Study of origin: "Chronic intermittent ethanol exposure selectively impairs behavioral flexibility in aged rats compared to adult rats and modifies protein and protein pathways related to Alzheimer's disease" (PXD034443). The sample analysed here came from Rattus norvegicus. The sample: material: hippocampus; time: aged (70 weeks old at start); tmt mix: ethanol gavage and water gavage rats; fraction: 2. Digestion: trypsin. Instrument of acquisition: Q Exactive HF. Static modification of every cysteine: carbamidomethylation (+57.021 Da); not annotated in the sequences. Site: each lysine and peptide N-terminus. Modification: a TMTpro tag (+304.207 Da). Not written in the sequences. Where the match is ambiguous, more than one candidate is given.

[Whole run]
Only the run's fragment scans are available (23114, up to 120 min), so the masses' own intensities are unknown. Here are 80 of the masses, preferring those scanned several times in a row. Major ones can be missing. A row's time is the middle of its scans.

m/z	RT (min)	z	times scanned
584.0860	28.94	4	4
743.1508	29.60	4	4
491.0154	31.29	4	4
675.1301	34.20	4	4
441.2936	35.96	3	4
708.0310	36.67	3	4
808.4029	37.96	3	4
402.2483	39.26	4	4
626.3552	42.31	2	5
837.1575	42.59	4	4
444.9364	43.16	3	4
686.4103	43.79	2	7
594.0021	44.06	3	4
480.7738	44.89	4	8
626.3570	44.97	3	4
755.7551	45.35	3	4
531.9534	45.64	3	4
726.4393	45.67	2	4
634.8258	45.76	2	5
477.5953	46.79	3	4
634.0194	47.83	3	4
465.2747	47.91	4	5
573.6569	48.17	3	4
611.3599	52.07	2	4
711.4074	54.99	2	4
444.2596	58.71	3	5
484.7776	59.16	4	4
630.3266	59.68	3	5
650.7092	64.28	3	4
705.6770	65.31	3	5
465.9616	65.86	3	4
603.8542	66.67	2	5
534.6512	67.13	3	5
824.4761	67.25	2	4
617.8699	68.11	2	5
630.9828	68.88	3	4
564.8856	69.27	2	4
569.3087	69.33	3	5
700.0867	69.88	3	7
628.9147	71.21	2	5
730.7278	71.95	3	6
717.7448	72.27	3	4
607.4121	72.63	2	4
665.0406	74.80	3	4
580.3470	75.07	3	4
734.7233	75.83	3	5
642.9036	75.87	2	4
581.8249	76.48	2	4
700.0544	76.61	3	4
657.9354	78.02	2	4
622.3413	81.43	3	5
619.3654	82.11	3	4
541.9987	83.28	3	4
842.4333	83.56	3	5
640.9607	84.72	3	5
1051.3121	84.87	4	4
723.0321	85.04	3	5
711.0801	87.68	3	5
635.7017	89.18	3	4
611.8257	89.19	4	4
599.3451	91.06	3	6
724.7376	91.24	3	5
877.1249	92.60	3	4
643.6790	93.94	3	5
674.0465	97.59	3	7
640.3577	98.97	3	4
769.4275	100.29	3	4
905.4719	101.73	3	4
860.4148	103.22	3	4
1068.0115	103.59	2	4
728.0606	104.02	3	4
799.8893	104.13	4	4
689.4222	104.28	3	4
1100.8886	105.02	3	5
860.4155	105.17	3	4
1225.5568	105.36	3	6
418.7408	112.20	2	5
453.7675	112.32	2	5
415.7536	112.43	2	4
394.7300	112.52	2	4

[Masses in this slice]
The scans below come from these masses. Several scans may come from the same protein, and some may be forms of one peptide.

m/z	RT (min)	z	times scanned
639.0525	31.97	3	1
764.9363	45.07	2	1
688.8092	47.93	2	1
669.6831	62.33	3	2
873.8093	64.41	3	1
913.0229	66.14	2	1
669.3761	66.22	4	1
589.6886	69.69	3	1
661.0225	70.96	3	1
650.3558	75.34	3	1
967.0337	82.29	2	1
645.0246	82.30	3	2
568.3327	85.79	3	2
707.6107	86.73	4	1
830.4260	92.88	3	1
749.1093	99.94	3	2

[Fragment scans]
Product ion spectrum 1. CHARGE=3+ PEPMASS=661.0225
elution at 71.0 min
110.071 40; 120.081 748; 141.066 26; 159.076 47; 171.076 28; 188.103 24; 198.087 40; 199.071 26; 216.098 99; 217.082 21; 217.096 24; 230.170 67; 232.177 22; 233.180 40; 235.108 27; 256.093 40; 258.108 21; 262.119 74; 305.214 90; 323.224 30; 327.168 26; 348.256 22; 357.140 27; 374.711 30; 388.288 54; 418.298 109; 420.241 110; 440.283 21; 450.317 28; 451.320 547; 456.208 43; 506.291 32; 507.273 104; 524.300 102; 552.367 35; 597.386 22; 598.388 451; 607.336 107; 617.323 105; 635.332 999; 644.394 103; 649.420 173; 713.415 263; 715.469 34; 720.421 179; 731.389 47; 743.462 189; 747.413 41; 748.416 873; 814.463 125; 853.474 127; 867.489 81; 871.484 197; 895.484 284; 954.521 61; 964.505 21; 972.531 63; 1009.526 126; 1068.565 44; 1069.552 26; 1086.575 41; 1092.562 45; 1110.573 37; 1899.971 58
Assigned peaks: 451.320 [y1 +K], 598.388 [y2 +F], 713.415 [y3 +D], 814.463 [y4 +T], 871.484 [y5 +G], 972.531 [y6 +T], 1086.575 [y7 +N], 617.323 [y8++ +F], 420.241 [b1 +D], 507.273 [b2 +S], 635.332 [b3 +Q], 748.416 [b4 +L], 895.484 [b5 +F], 1009.526 [b6 +N], 1110.573 [b7 +T], 853.474 [y5-H2O], 954.521 [y6-H2O], 1068.565 [y7-H2O], 1069.552 [y7-NH3], 731.389 [b4-NH3], 1092.562 [b7-H2O], 607.336 [a3], 720.421 [a4], 867.489 [a5], 141.066 [int(TG-H2O)], 159.076 [int(TG)], 188.103 [int(SQ-CO)], 198.087 [int(SQ-H2O)], 199.071 [int(TD-H2O)], 216.098 [int(SQ)], 217.082 [int(TD)], 262.119 [int(FN)], 120.081 [immonium F], 305.214 [cleaved tag]
Sequence: DSQLFNTGTDFK (confidence 99%)
Protein: Similar to CG31653-PA, isoform CRA_a (Bltp3b, A6IFS5)

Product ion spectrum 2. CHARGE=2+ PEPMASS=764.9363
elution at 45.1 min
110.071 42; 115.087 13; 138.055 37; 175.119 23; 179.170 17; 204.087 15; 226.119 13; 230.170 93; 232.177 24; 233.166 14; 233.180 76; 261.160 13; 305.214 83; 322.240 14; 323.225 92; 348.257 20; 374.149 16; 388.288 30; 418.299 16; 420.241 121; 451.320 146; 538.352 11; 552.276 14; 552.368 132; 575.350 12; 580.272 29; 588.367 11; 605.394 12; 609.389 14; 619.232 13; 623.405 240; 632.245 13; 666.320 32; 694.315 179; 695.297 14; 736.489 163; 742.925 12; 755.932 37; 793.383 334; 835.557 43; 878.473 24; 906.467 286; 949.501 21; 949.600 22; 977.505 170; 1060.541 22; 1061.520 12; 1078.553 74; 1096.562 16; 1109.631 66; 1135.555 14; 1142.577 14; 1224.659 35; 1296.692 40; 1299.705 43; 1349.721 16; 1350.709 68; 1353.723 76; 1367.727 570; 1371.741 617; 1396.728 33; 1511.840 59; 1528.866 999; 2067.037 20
Assigned peaks: 451.320 [y1 +K], 552.368 [y2 +T], 623.405 [y3 +A], 736.489 [y4 +I], 835.557 [y5 +V], 949.600 [y6 +N], 1109.631 [y7 +C], 420.241 [b1 +D], 580.272 [b2 +C], 694.315 [b3 +N], 793.383 [b4 +V], 906.467 [b5 +I], 977.505 [b6 +A], 1078.553 [b7 +T], 605.394 [y3-H2O], 1060.541 [b7-H2O], 1061.520 [b7-NH3], 552.276 [a2], 666.320 [a3], 878.473 [a5], 755.932 [p-H2O++], 1528.866 [p], 374.149 [int(CNV)], 305.214 [cleaved tag]
Sequence: DCNVIATK (confidence 99%)
Protein: Similar to CG31653-PA, isoform CRA_a (Bltp3b, A6IFS5)

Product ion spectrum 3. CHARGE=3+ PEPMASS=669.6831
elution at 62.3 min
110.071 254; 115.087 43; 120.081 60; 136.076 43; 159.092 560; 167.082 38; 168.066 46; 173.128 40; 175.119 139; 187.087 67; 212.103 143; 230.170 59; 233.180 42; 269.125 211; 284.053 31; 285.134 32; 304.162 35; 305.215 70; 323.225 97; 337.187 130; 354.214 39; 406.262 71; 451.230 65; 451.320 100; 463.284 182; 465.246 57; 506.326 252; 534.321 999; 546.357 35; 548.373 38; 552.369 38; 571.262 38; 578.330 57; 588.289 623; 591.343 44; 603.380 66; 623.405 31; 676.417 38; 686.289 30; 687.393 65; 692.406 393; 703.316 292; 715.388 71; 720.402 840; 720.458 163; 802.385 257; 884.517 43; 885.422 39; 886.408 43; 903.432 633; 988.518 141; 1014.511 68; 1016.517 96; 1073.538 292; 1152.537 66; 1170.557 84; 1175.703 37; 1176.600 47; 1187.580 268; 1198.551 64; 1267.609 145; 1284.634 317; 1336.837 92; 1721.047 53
Assigned peaks: 175.119 [y1 +R], 304.162 [y2 +E], 451.230 [y3 +F], 588.289 [y4 +H], 703.316 [y5 +D], 802.385 [y6 +V], 903.432 [y7 +T], 1016.517 [y8 +L], 1073.538 [y9 +G], 1187.580 [y10 +N], 1284.634 [y11 +P], 406.262 [b1 +T], 463.284 [b2 +G], 534.321 [b3 +A], 720.402 [b4 +W], 988.518 [b7 +PNG], 571.262 [y4-NH3], 686.289 [y5-NH3], 885.422 [y7-H2O], 886.408 [y7-NH3], 1170.557 [y10-NH3], 1267.609 [y11-NH3], 506.326 [a3], 692.406 [a4], 212.103 [int(PN)], 269.125 [int(PNG)], 285.134 [int(HF)], 110.071 [immonium H], 120.081 [immonium F], 159.092 [immonium W], 305.215 [cleaved tag]
Sequence: TGAWPNGLTVDHFER at M+3 (confidence 99%)
Protein: LDL receptor related protein 1B (Lrp1b, F1M443)

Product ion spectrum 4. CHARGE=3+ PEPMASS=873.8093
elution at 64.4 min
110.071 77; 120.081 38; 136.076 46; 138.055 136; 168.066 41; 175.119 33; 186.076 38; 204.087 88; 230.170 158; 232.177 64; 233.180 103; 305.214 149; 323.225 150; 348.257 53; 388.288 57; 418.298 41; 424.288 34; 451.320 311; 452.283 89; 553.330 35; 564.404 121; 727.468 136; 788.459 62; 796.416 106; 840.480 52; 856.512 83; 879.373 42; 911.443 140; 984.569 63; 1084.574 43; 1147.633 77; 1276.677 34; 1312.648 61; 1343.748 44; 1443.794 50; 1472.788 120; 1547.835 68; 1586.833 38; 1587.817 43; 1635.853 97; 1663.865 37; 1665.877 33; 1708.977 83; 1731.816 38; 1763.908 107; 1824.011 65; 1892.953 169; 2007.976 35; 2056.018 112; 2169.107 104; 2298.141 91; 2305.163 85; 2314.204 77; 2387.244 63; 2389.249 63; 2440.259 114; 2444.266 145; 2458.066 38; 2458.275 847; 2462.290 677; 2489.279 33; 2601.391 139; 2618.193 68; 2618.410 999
Assigned peaks: 451.320 [y1 +K], 564.404 [y2 +L], 727.468 [y3 +Y], 856.512 [y4 +E], 984.569 [y5 +Q], 1147.633 [y6 +Y], 1276.677 [y7 +E], 1708.977 [y8 +K], 1824.011 [y9 +D], 1084.574 [y12++ +TQD], 452.283 [b1 +F], 553.330 [b2 +T], 796.416 [b4 +QD], 911.443 [b5 +D], 1343.748 [b6 +K], 1472.788 [b7 +E], 1635.853 [b8 +Y], 1763.908 [b9 +Q], 1892.953 [b10 +E], 2056.018 [b11 +Y], 2169.107 [b12 +L], 424.288 [a1], 120.081 [immonium F], 136.076 [immonium Y], 305.214 [cleaved tag]
Sequence: FTQDDKEYQEYLK (confidence 99%)
Protein: RNA guanine-7 methyltransferase activating subunit (Ramac, D4AD33)

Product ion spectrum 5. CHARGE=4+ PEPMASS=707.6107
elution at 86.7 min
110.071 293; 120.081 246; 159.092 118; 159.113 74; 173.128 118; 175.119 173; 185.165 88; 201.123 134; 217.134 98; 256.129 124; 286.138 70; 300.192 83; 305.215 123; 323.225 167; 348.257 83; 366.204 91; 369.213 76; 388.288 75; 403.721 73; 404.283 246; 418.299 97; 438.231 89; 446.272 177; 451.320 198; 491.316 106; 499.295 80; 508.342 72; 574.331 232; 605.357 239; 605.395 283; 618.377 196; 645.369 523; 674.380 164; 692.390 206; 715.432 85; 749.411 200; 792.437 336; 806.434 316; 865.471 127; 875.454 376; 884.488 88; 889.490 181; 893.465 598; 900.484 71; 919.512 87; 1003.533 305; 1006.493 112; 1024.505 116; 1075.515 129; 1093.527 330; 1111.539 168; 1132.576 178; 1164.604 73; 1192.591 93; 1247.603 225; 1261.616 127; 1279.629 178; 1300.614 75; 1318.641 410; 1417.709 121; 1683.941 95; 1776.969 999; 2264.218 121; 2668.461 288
Assigned peaks: 175.119 [y1 +R], 446.272 [y4 +SAL], 574.331 [y5 +Q], 645.369 [y6 +A], 792.437 [y7 +F], 889.490 [y8 +P], 1003.533 [y9 +N], 1132.576 [y10 +E], 1247.603 [y11 +D], 1318.641 [y12 +A], 1417.709 [y13 +V], 404.283 [b1 +V], 491.316 [b2 +S], 605.357 [b3 +N], 692.390 [b4 +S], 749.411 [b5 +G], 806.434 [b6 +G], 893.465 [b7 +S], 1024.505 [b8 +M], 1111.539 [b9 +S], 674.380 [b4-H2O], 875.454 [b7-H2O], 1006.493 [b8-H2O], 1093.527 [b9-H2O], 1192.591 [b10-H2O], 1279.629 [b11-H2O], 865.471 [a7], 173.128 [int(SL-CO)], 201.123 [int(SL)], 286.138 [int(VAD)], 300.192 [int(VSL)], 120.081 [immonium F], 305.215 [cleaved tag]
Sequence: VSNSGGSMSVSLVADENPFAQSALR (confidence 99%)
Protein: Gelsolin (Gsn, Q68FP1)

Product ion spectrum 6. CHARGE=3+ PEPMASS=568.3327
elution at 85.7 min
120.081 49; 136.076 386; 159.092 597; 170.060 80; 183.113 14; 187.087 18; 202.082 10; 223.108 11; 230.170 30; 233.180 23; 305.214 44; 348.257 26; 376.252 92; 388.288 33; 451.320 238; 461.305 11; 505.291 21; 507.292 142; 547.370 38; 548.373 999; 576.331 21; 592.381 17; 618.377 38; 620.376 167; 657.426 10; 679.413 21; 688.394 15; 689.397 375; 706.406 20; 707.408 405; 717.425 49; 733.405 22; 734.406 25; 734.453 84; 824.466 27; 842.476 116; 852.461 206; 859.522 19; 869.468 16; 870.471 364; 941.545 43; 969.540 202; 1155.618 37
Assigned peaks: 451.320 [y1 +K], 548.373 [y2 +P], 734.453 [y3 +W], 376.252 [b1 +A], 507.292 [b2 +M], 620.376 [b3 +L], 707.408 [b4 +S], 870.471 [b5 +Y], 969.540 [b6 +V], 1155.618 [b7 +W], 717.425 [y3-NH3], 689.397 [b4-H2O], 852.461 [b5-H2O], 348.257 [a1], 592.381 [a3], 679.413 [a4], 842.476 [a5], 941.545 [a6], 136.076 [immonium Y], 159.092 [immonium W], 305.214 [cleaved tag]
Sequence: AMLSYVWPK (confidence 99%)
Protein: Iron-sulfur clusters transporter ABCB7, mitochondrial (Abcb7, Q704E8)

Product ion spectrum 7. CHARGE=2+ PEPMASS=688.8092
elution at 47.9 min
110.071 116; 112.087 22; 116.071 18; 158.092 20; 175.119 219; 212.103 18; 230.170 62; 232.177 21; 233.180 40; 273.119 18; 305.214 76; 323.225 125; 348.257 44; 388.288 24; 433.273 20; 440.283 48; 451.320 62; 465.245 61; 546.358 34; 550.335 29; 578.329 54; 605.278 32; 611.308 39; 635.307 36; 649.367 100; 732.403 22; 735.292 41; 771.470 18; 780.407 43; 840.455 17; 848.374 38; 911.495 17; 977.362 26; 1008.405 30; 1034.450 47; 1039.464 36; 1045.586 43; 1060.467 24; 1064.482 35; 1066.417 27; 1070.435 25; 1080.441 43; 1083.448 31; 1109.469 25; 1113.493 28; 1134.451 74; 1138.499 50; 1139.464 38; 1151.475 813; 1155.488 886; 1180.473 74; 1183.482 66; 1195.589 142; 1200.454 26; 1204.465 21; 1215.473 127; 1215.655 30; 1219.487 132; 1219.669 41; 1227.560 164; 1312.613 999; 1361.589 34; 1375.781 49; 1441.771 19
Assigned peaks: 175.119 [y1 +R], 465.245 [b1 +C], 578.329 [b2 +I], 649.367 [b3 +A], 780.407 [b4 +M], 158.092 [y1-NH3], 273.119 [y2-NH3], 735.292 [y6-CH4SO], 848.374 [y7-CH4SO], 1138.499 [b7-CH4SO], 550.335 [a2], 112.087 [immonium R-NH3], 305.214 [cleaved tag]
Sequence: CIAMCM(ox)DR (confidence 85%)
Protein: Mitochondrial import inner membrane translocase subunit Tim13 (Timm13, P62076)

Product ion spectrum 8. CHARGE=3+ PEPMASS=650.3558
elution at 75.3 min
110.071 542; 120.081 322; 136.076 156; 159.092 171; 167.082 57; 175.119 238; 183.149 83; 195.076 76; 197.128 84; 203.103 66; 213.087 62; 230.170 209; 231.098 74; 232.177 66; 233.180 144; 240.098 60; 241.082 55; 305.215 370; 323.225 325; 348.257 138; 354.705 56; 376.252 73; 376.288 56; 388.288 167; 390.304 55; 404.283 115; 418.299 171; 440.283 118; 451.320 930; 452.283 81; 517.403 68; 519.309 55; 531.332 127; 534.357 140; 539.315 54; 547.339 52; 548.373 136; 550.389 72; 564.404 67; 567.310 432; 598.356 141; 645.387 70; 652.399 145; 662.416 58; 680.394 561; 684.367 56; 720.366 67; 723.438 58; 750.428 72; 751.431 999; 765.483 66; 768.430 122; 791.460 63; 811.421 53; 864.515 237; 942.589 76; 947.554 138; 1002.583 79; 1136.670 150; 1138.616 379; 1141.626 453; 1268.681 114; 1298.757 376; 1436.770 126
Assigned peaks: 451.320 [y1 +K], 598.356 [y2 +M(ox)], 452.283 [b1 +F], 567.310 [b2 +D], 680.394 [b3 +L], 751.431 [b4 +A], 864.515 [b5 +L], 534.357 [y2-CH4SO], 662.416 [y3-CH4SO], 791.460 [y4-CH4SO], 947.554 [b6-H2O], 539.315 [a2], 652.399 [a3], 723.438 [a4], 120.081 [immonium F], 305.215 [cleaved tag]
Sequence: FDLALTEEQM(ox)K (confidence 99%)
Protein: Large ribosomal subunit protein bL19m (Mrpl19, A6IAH2)

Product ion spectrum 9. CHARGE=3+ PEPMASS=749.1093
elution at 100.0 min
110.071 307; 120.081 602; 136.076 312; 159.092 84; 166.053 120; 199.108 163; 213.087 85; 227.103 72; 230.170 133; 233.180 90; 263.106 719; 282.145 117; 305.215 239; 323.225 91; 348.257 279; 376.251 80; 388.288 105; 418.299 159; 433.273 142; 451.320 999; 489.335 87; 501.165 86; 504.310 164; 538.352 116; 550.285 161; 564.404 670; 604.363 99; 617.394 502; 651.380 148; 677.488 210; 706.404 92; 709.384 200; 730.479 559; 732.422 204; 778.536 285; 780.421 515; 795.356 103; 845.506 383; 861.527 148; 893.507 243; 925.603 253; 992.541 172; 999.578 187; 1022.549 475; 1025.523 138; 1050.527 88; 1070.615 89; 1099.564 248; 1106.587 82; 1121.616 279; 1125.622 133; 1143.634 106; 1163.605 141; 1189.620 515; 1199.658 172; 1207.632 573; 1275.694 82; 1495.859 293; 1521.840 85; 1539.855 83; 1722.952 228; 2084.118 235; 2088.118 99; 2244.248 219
Assigned peaks: 451.320 [y1 +K], 564.404 [y2 +L], 677.488 [y3 +L], 778.536 [y4 +T], 925.603 [y5 +F], 433.273 [b1 +Q], 504.310 [b2 +A], 617.394 [b3 +L], 730.479 [b4 +I], 845.506 [b5 +D], 992.541 [b6 +M(ox)], 1106.587 [b7 +N], 1207.632 [b8 +T], 1143.634 [b8-CH4SO], 1189.620 [b8-H2O], 120.081 [immonium F], 305.215 [cleaved tag]
Sequence: QALIDM(ox)NTLFTLLK (confidence 99%)
Protein: Iron-sulfur clusters transporter ABCB7, mitochondrial (Abcb7, Q704E8)

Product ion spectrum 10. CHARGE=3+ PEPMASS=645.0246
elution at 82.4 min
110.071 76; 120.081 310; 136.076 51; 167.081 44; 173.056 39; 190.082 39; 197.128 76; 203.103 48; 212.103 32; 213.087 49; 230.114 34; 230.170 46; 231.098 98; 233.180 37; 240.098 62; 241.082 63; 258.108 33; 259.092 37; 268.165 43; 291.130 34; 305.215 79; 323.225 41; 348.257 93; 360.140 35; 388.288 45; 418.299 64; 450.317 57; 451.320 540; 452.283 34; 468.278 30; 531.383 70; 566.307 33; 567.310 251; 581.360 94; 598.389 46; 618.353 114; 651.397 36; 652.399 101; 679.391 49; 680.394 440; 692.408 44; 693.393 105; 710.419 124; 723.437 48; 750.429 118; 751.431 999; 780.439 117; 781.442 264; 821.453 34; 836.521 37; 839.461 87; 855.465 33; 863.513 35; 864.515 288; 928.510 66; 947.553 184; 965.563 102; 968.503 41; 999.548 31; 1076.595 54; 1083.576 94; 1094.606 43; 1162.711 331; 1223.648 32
Compared with scan 8, this peptide measures about 15.99 Da lighter. The peaks in common include scan 8's b1, b2, b3, b4, b5 and y1.
Assigned peaks: 451.320 [y1 +K], 710.419 [y3 +QM], 839.461 [y4 +E], 968.503 [y5 +E], 452.283 [b1 +F], 567.310 [b2 +D], 680.394 [b3 +L], 751.431 [b4 +A], 864.515 [b5 +L], 965.563 [b6 +T], 1094.606 [b7 +E], 1223.648 [b8 +E], 692.408 [y3-H2O], 693.393 [y3-NH3], 821.453 [y4-H2O], 947.553 [b6-H2O], 1076.595 [b7-H2O], 652.399 [a3], 723.437 [a4], 836.521 [a5], 203.103 [int(TE-CO)], 213.087 [int(TE-H2O)], 230.114 [int(EQ-CO)], 231.098 [int(TE)], 240.098 [int(EQ-H2O)], 241.082 [int(EE-H2O)], 258.108 [int(EQ)], 259.092 [int(EE)], 360.140 [int(TEE)], 120.081 [immonium F], 305.215 [cleaved tag]
Sequence: FDLALTEEQMK (confidence 99%)
Protein: Large ribosomal subunit protein bL19m (Mrpl19, A6IAH2)

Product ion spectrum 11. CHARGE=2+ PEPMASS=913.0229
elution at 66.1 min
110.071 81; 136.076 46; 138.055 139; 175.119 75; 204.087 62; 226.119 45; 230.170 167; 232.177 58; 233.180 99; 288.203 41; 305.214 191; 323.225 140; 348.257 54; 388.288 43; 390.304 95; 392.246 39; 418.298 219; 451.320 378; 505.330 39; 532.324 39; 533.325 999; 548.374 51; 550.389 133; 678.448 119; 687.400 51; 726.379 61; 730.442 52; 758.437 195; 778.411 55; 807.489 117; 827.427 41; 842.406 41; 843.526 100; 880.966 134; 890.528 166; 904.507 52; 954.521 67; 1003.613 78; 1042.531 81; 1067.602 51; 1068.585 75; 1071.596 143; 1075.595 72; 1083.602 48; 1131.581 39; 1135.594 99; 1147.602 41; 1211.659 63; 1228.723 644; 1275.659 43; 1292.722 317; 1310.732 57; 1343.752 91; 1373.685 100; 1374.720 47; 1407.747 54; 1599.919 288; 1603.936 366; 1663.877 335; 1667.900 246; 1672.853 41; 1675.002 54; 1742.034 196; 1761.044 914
Assigned peaks: 451.320 [y1 +K], 550.389 [y2 +V], 678.448 [y3 +Q], 807.489 [y4 +E], 954.521 [y5 +M(ox)], 1067.602 [y6 +I], 1292.722 [y9 +PGA], 1407.747 [y10 +D], 418.298 [b1 +L], 533.325 [b2 +D], 687.400 [b4 +PG], 758.437 [b5 +A], 1147.602 [b8 +IM(ox)E], 1275.659 [b9 +Q], 1374.720 [b10 +V], 890.528 [y5-CH4SO], 1003.613 [y6-CH4SO], 1228.723 [y9-CH4SO], 1343.752 [y10-CH4SO], 1083.602 [b8-CH4SO], 1211.659 [b9-CH4SO], 1310.732 [b10-CH4SO], 390.304 [a1], 505.330 [a2], 730.442 [a5], 904.507 [p-NH3++], 226.119 [int(PGA)], 305.214 [cleaved tag]
Sequence: LDPGAIM(ox)EQVK (confidence 99%)
Protein: Mitochondrial import inner membrane translocase subunit Tim13 (Timm13, P62076)

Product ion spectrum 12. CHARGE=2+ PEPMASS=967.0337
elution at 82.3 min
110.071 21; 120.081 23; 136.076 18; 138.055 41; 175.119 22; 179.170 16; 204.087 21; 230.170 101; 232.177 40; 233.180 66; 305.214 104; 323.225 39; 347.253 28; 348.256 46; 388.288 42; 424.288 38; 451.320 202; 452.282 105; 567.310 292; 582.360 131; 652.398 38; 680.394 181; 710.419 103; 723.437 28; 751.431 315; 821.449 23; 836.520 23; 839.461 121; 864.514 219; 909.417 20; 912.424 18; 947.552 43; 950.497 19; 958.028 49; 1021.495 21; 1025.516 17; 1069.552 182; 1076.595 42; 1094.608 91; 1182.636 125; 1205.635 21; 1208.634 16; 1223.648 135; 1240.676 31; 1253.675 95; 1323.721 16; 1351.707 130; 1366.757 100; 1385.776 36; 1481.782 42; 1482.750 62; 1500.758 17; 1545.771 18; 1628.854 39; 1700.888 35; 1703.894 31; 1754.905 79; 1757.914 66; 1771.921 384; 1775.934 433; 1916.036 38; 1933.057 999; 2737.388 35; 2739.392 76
The same neutral mass as scan 10, at another charge and at about the same time. The peaks in common include scan 10's b3, b4, b5, b7, b8, y1, y3 and y4.
Assigned peaks: 451.320 [y1 +K], 582.360 [y2 +M], 710.419 [y3 +Q], 839.461 [y4 +E], 1069.552 [y6 +TE], 1182.636 [y7 +L], 1253.675 [y8 +A], 1366.757 [y9 +L], 1481.782 [y10 +D], 452.282 [b1 +F], 567.310 [b2 +D], 680.394 [b3 +L], 751.431 [b4 +A], 864.514 [b5 +L], 1094.608 [b7 +TE], 1223.648 [b8 +E], 1351.707 [b9 +Q], 1482.750 [b10 +M], 821.449 [y4-H2O], 950.497 [y5-H2O], 947.552 [b6-H2O], 1076.595 [b7-H2O], 1205.635 [b8-H2O], 424.288 [a1], 652.398 [a3], 723.437 [a4], 836.520 [a5], 958.028 [p-H2O++], 1933.057 [p], 120.081 [immonium F], 305.214 [cleaved tag]
Sequence: FDLALTEEQMK (confidence 99%)
Protein: Large ribosomal subunit protein bL19m (Mrpl19, A6IAH2)

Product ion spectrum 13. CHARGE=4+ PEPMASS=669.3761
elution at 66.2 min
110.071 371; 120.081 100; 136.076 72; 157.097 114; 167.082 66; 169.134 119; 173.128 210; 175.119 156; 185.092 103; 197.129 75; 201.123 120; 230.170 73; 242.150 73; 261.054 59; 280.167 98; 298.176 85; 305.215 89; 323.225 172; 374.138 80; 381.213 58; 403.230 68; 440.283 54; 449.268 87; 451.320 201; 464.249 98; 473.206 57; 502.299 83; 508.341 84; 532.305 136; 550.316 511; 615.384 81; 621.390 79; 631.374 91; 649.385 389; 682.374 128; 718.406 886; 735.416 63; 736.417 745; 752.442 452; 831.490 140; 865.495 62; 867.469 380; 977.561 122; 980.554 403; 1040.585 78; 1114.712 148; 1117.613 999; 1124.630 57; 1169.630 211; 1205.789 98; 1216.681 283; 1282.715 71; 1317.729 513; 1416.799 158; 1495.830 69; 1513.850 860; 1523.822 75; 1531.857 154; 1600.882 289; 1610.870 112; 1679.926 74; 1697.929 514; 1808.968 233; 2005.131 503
Assigned peaks: 175.119 [y1 +R], 403.230 [y3 +VE], 502.299 [y4 +V], 615.384 [y5 +L], 752.442 [y6 +H], 867.469 [y7 +D], 980.554 [y8 +I], 1117.613 [y9 +H], 1216.681 [y10 +V], 1317.729 [y11 +T], 1416.799 [y12 +V], 1513.850 [y13 +P], 1600.882 [y14 +S], 1697.929 [y15 +P], 449.268 [b2 +GS], 550.316 [b3 +T], 649.385 [b4 +V], 736.417 [b5 +S], 977.561 [b7 +LQ], 735.416 [y6-NH3], 1495.830 [y13-H2O], 1679.926 [y15-H2O], 1808.968 [y16-NH3], 532.305 [b3-H2O], 631.374 [b4-H2O], 718.406 [b5-H2O], 831.490 [b6-H2O], 621.390 [a4], 157.097 [int(PS-CO)], 167.082 [int(PS-H2O)], 169.134 [int(PV-CO)], 173.128 [int(TV-CO)], 185.092 [int(PS)], 197.129 [int(PV)], 201.123 [int(TV)], 242.150 [int(LQ)], 280.167 [int(PVT-H2O)], 298.176 [int(PVT)], 381.213 [int(PSPV)], 110.071 [immonium H], 305.215 [cleaved tag]
Sequence: GSTVSLQPSPVTVHIDHLVVER (confidence 99%)
Protein: Similar to CG31653-PA, isoform CRA_a (Bltp3b, A6IFS5)

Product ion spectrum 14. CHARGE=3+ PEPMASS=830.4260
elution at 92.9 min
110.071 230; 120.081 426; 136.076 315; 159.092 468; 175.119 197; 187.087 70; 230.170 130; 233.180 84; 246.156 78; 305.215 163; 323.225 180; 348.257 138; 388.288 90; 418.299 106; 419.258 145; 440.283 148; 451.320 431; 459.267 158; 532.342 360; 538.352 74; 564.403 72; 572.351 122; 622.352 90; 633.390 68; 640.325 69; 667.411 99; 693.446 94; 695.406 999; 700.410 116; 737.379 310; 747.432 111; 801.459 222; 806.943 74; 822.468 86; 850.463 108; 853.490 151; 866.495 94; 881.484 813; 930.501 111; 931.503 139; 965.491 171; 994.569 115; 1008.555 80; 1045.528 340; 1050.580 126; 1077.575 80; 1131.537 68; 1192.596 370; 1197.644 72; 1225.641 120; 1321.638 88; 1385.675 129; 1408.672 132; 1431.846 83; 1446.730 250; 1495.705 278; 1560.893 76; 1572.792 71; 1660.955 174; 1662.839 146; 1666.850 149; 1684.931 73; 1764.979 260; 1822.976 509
Assigned peaks: 175.119 [y1 +R], 246.156 [y2 +A], 459.267 [y4 +NV], 572.351 [y5 +I], 700.410 [y6 +Q], 801.459 [y7 +T], 930.501 [y8 +E], 1045.528 [y9 +D], 1192.596 [y10 +F], 1321.638 [y11 +E], 1408.672 [y12 +S], 1495.705 [y13 +S], 419.258 [b1 +N], 532.342 [b2 +L], 695.406 [b3 +Y], 881.484 [b4 +W], 994.569 [b5 +I], 667.411 [a3], 853.490 [a4], 120.081 [immonium F], 136.076 [immonium Y], 159.092 [immonium W], 305.215 [cleaved tag]
Sequence: NLYWISSEFDETQINVAR (confidence 99%)
Protein: LDL receptor related protein 1B (Lrp1b, F1M443)

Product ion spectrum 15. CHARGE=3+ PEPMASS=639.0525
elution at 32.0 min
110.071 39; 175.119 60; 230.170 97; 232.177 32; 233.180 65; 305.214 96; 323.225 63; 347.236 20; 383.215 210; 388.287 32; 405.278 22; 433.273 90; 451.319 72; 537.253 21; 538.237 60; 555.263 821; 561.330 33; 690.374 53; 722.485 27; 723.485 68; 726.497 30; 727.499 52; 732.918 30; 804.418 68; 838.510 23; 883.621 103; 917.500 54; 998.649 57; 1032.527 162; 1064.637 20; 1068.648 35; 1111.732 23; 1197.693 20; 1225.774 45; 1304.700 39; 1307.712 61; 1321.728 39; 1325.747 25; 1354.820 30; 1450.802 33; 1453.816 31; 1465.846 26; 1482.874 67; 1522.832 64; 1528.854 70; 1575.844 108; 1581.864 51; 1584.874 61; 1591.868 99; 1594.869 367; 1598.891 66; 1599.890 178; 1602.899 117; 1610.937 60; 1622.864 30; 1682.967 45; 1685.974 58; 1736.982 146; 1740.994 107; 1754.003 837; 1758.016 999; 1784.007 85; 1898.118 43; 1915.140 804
Assigned peaks: 451.319 [y1 +K], 883.621 [y2 +K], 998.649 [y3 +D], 1111.732 [y4 +I], 1225.774 [y5 +N], 1354.820 [y6 +E], 1482.874 [y7 +Q], 433.273 [b1 +Q], 561.330 [b2 +Q], 690.374 [b3 +E], 804.418 [b4 +N], 917.500 [b5 +I], 1032.527 [b6 +D], 732.918 [b7++ +K], 1465.846 [y7-NH3], 405.278 [a1], 1915.140 [p], 305.214 [cleaved tag]
Sequence: QQENIDKK (confidence 90%)
Protein: Diaphanous-related formin 2 (Diaph2, A0A8I5ZUN2)

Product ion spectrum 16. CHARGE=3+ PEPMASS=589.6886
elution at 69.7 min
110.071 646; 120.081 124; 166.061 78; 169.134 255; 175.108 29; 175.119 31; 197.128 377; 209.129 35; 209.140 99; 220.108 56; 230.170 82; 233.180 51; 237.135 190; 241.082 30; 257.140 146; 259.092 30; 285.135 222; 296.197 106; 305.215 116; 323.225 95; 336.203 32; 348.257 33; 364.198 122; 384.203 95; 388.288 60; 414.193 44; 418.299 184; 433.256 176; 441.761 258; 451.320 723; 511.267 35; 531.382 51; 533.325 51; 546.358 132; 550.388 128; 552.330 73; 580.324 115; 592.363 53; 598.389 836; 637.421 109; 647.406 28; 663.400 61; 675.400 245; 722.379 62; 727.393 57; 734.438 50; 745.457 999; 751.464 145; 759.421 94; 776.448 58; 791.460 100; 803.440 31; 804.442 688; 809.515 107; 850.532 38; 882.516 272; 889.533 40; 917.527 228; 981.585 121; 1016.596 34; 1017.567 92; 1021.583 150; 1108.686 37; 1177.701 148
Assigned peaks: 451.320 [y1 +K], 550.388 [y2 +V], 637.421 [y3 +S], 751.464 [y4 +N], 850.532 [y5 +V], 418.299 [b1 +L], 546.358 [b2 +Q], 675.400 [b3 +E], 804.442 [b4 +E], 917.527 [b5 +I], 1016.596 [b6 +V], 734.438 [y4-NH3], 647.406 [a3], 776.448 [a4], 889.533 [a5], 305.215 [cleaved tag]
Sequence: LQEEIVNSVK (confidence 99%)
Protein: Iron-sulfur clusters transporter ABCB7, mitochondrial (Abcb7, Q704E8)

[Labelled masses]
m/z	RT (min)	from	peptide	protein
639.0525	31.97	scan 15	QQENIDKK	Diaph2
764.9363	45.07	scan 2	DCNVIATK	Bltp3b
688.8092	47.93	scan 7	CIAMCM(ox)DR	Timm13
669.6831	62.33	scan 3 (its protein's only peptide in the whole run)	TGAWPNGLTVDHFER at M+3	Lrp1b (rests on one peptide)
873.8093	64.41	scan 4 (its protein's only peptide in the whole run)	FTQDDKEYQEYLK	Ramac (rests on one peptide)
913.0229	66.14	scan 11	LDPGAIM(ox)EQVK	Timm13
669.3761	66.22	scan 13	GSTVSLQPSPVTVHIDHLVVER	Bltp3b
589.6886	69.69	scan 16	LQEEIVNSVK	Abcb7
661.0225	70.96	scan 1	DSQLFNTGTDFK	Bltp3b
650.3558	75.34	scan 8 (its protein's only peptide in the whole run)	FDLALTEEQM(ox)K	Mrpl19 (rests on one peptide)
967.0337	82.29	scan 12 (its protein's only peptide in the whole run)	FDLALTEEQMK	Mrpl19 (rests on one peptide)
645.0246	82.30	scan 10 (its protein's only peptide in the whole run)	FDLALTEEQMK	Mrpl19 (rests on one peptide)
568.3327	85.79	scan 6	AMLSYVWPK	Abcb7
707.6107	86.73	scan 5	VSNSGGSMSVSLVADENPFAQSALR	Gsn
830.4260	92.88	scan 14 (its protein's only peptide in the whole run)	NLYWISSEFDETQINVAR	Lrp1b (rests on one peptide)
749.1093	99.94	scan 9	QALIDM(ox)NTLFTLLK	Abcb7

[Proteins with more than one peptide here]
- Scans 1, 2 and 13: 3 peptides of Similar to CG31653-PA, isoform CRA_a (Bltp3b, A6IFS5). These scans cover residues 226-233, 1328-1349 and 1359-1370 of its 1467 residues.
- Scans 3 and 14: 2 peptides of LDL receptor related protein 1B (Lrp1b, F1M443). These scans cover residues 1100-1114 and 1339-1356 of its 4243 residues.
- Scans 6, 9 and 16: 3 peptides of Iron-sulfur clusters transporter ABCB7, mitochondrial (Abcb7, Q704E8). These scans cover residues 123-131, 436-449 and 736-745 of its 752 residues.
- Scans 7 and 11: 2 peptides of Mitochondrial import inner membrane translocase subunit Tim13 (Timm13, P62076). These scans cover residues 17-27 and 65-72 of its 95 residues.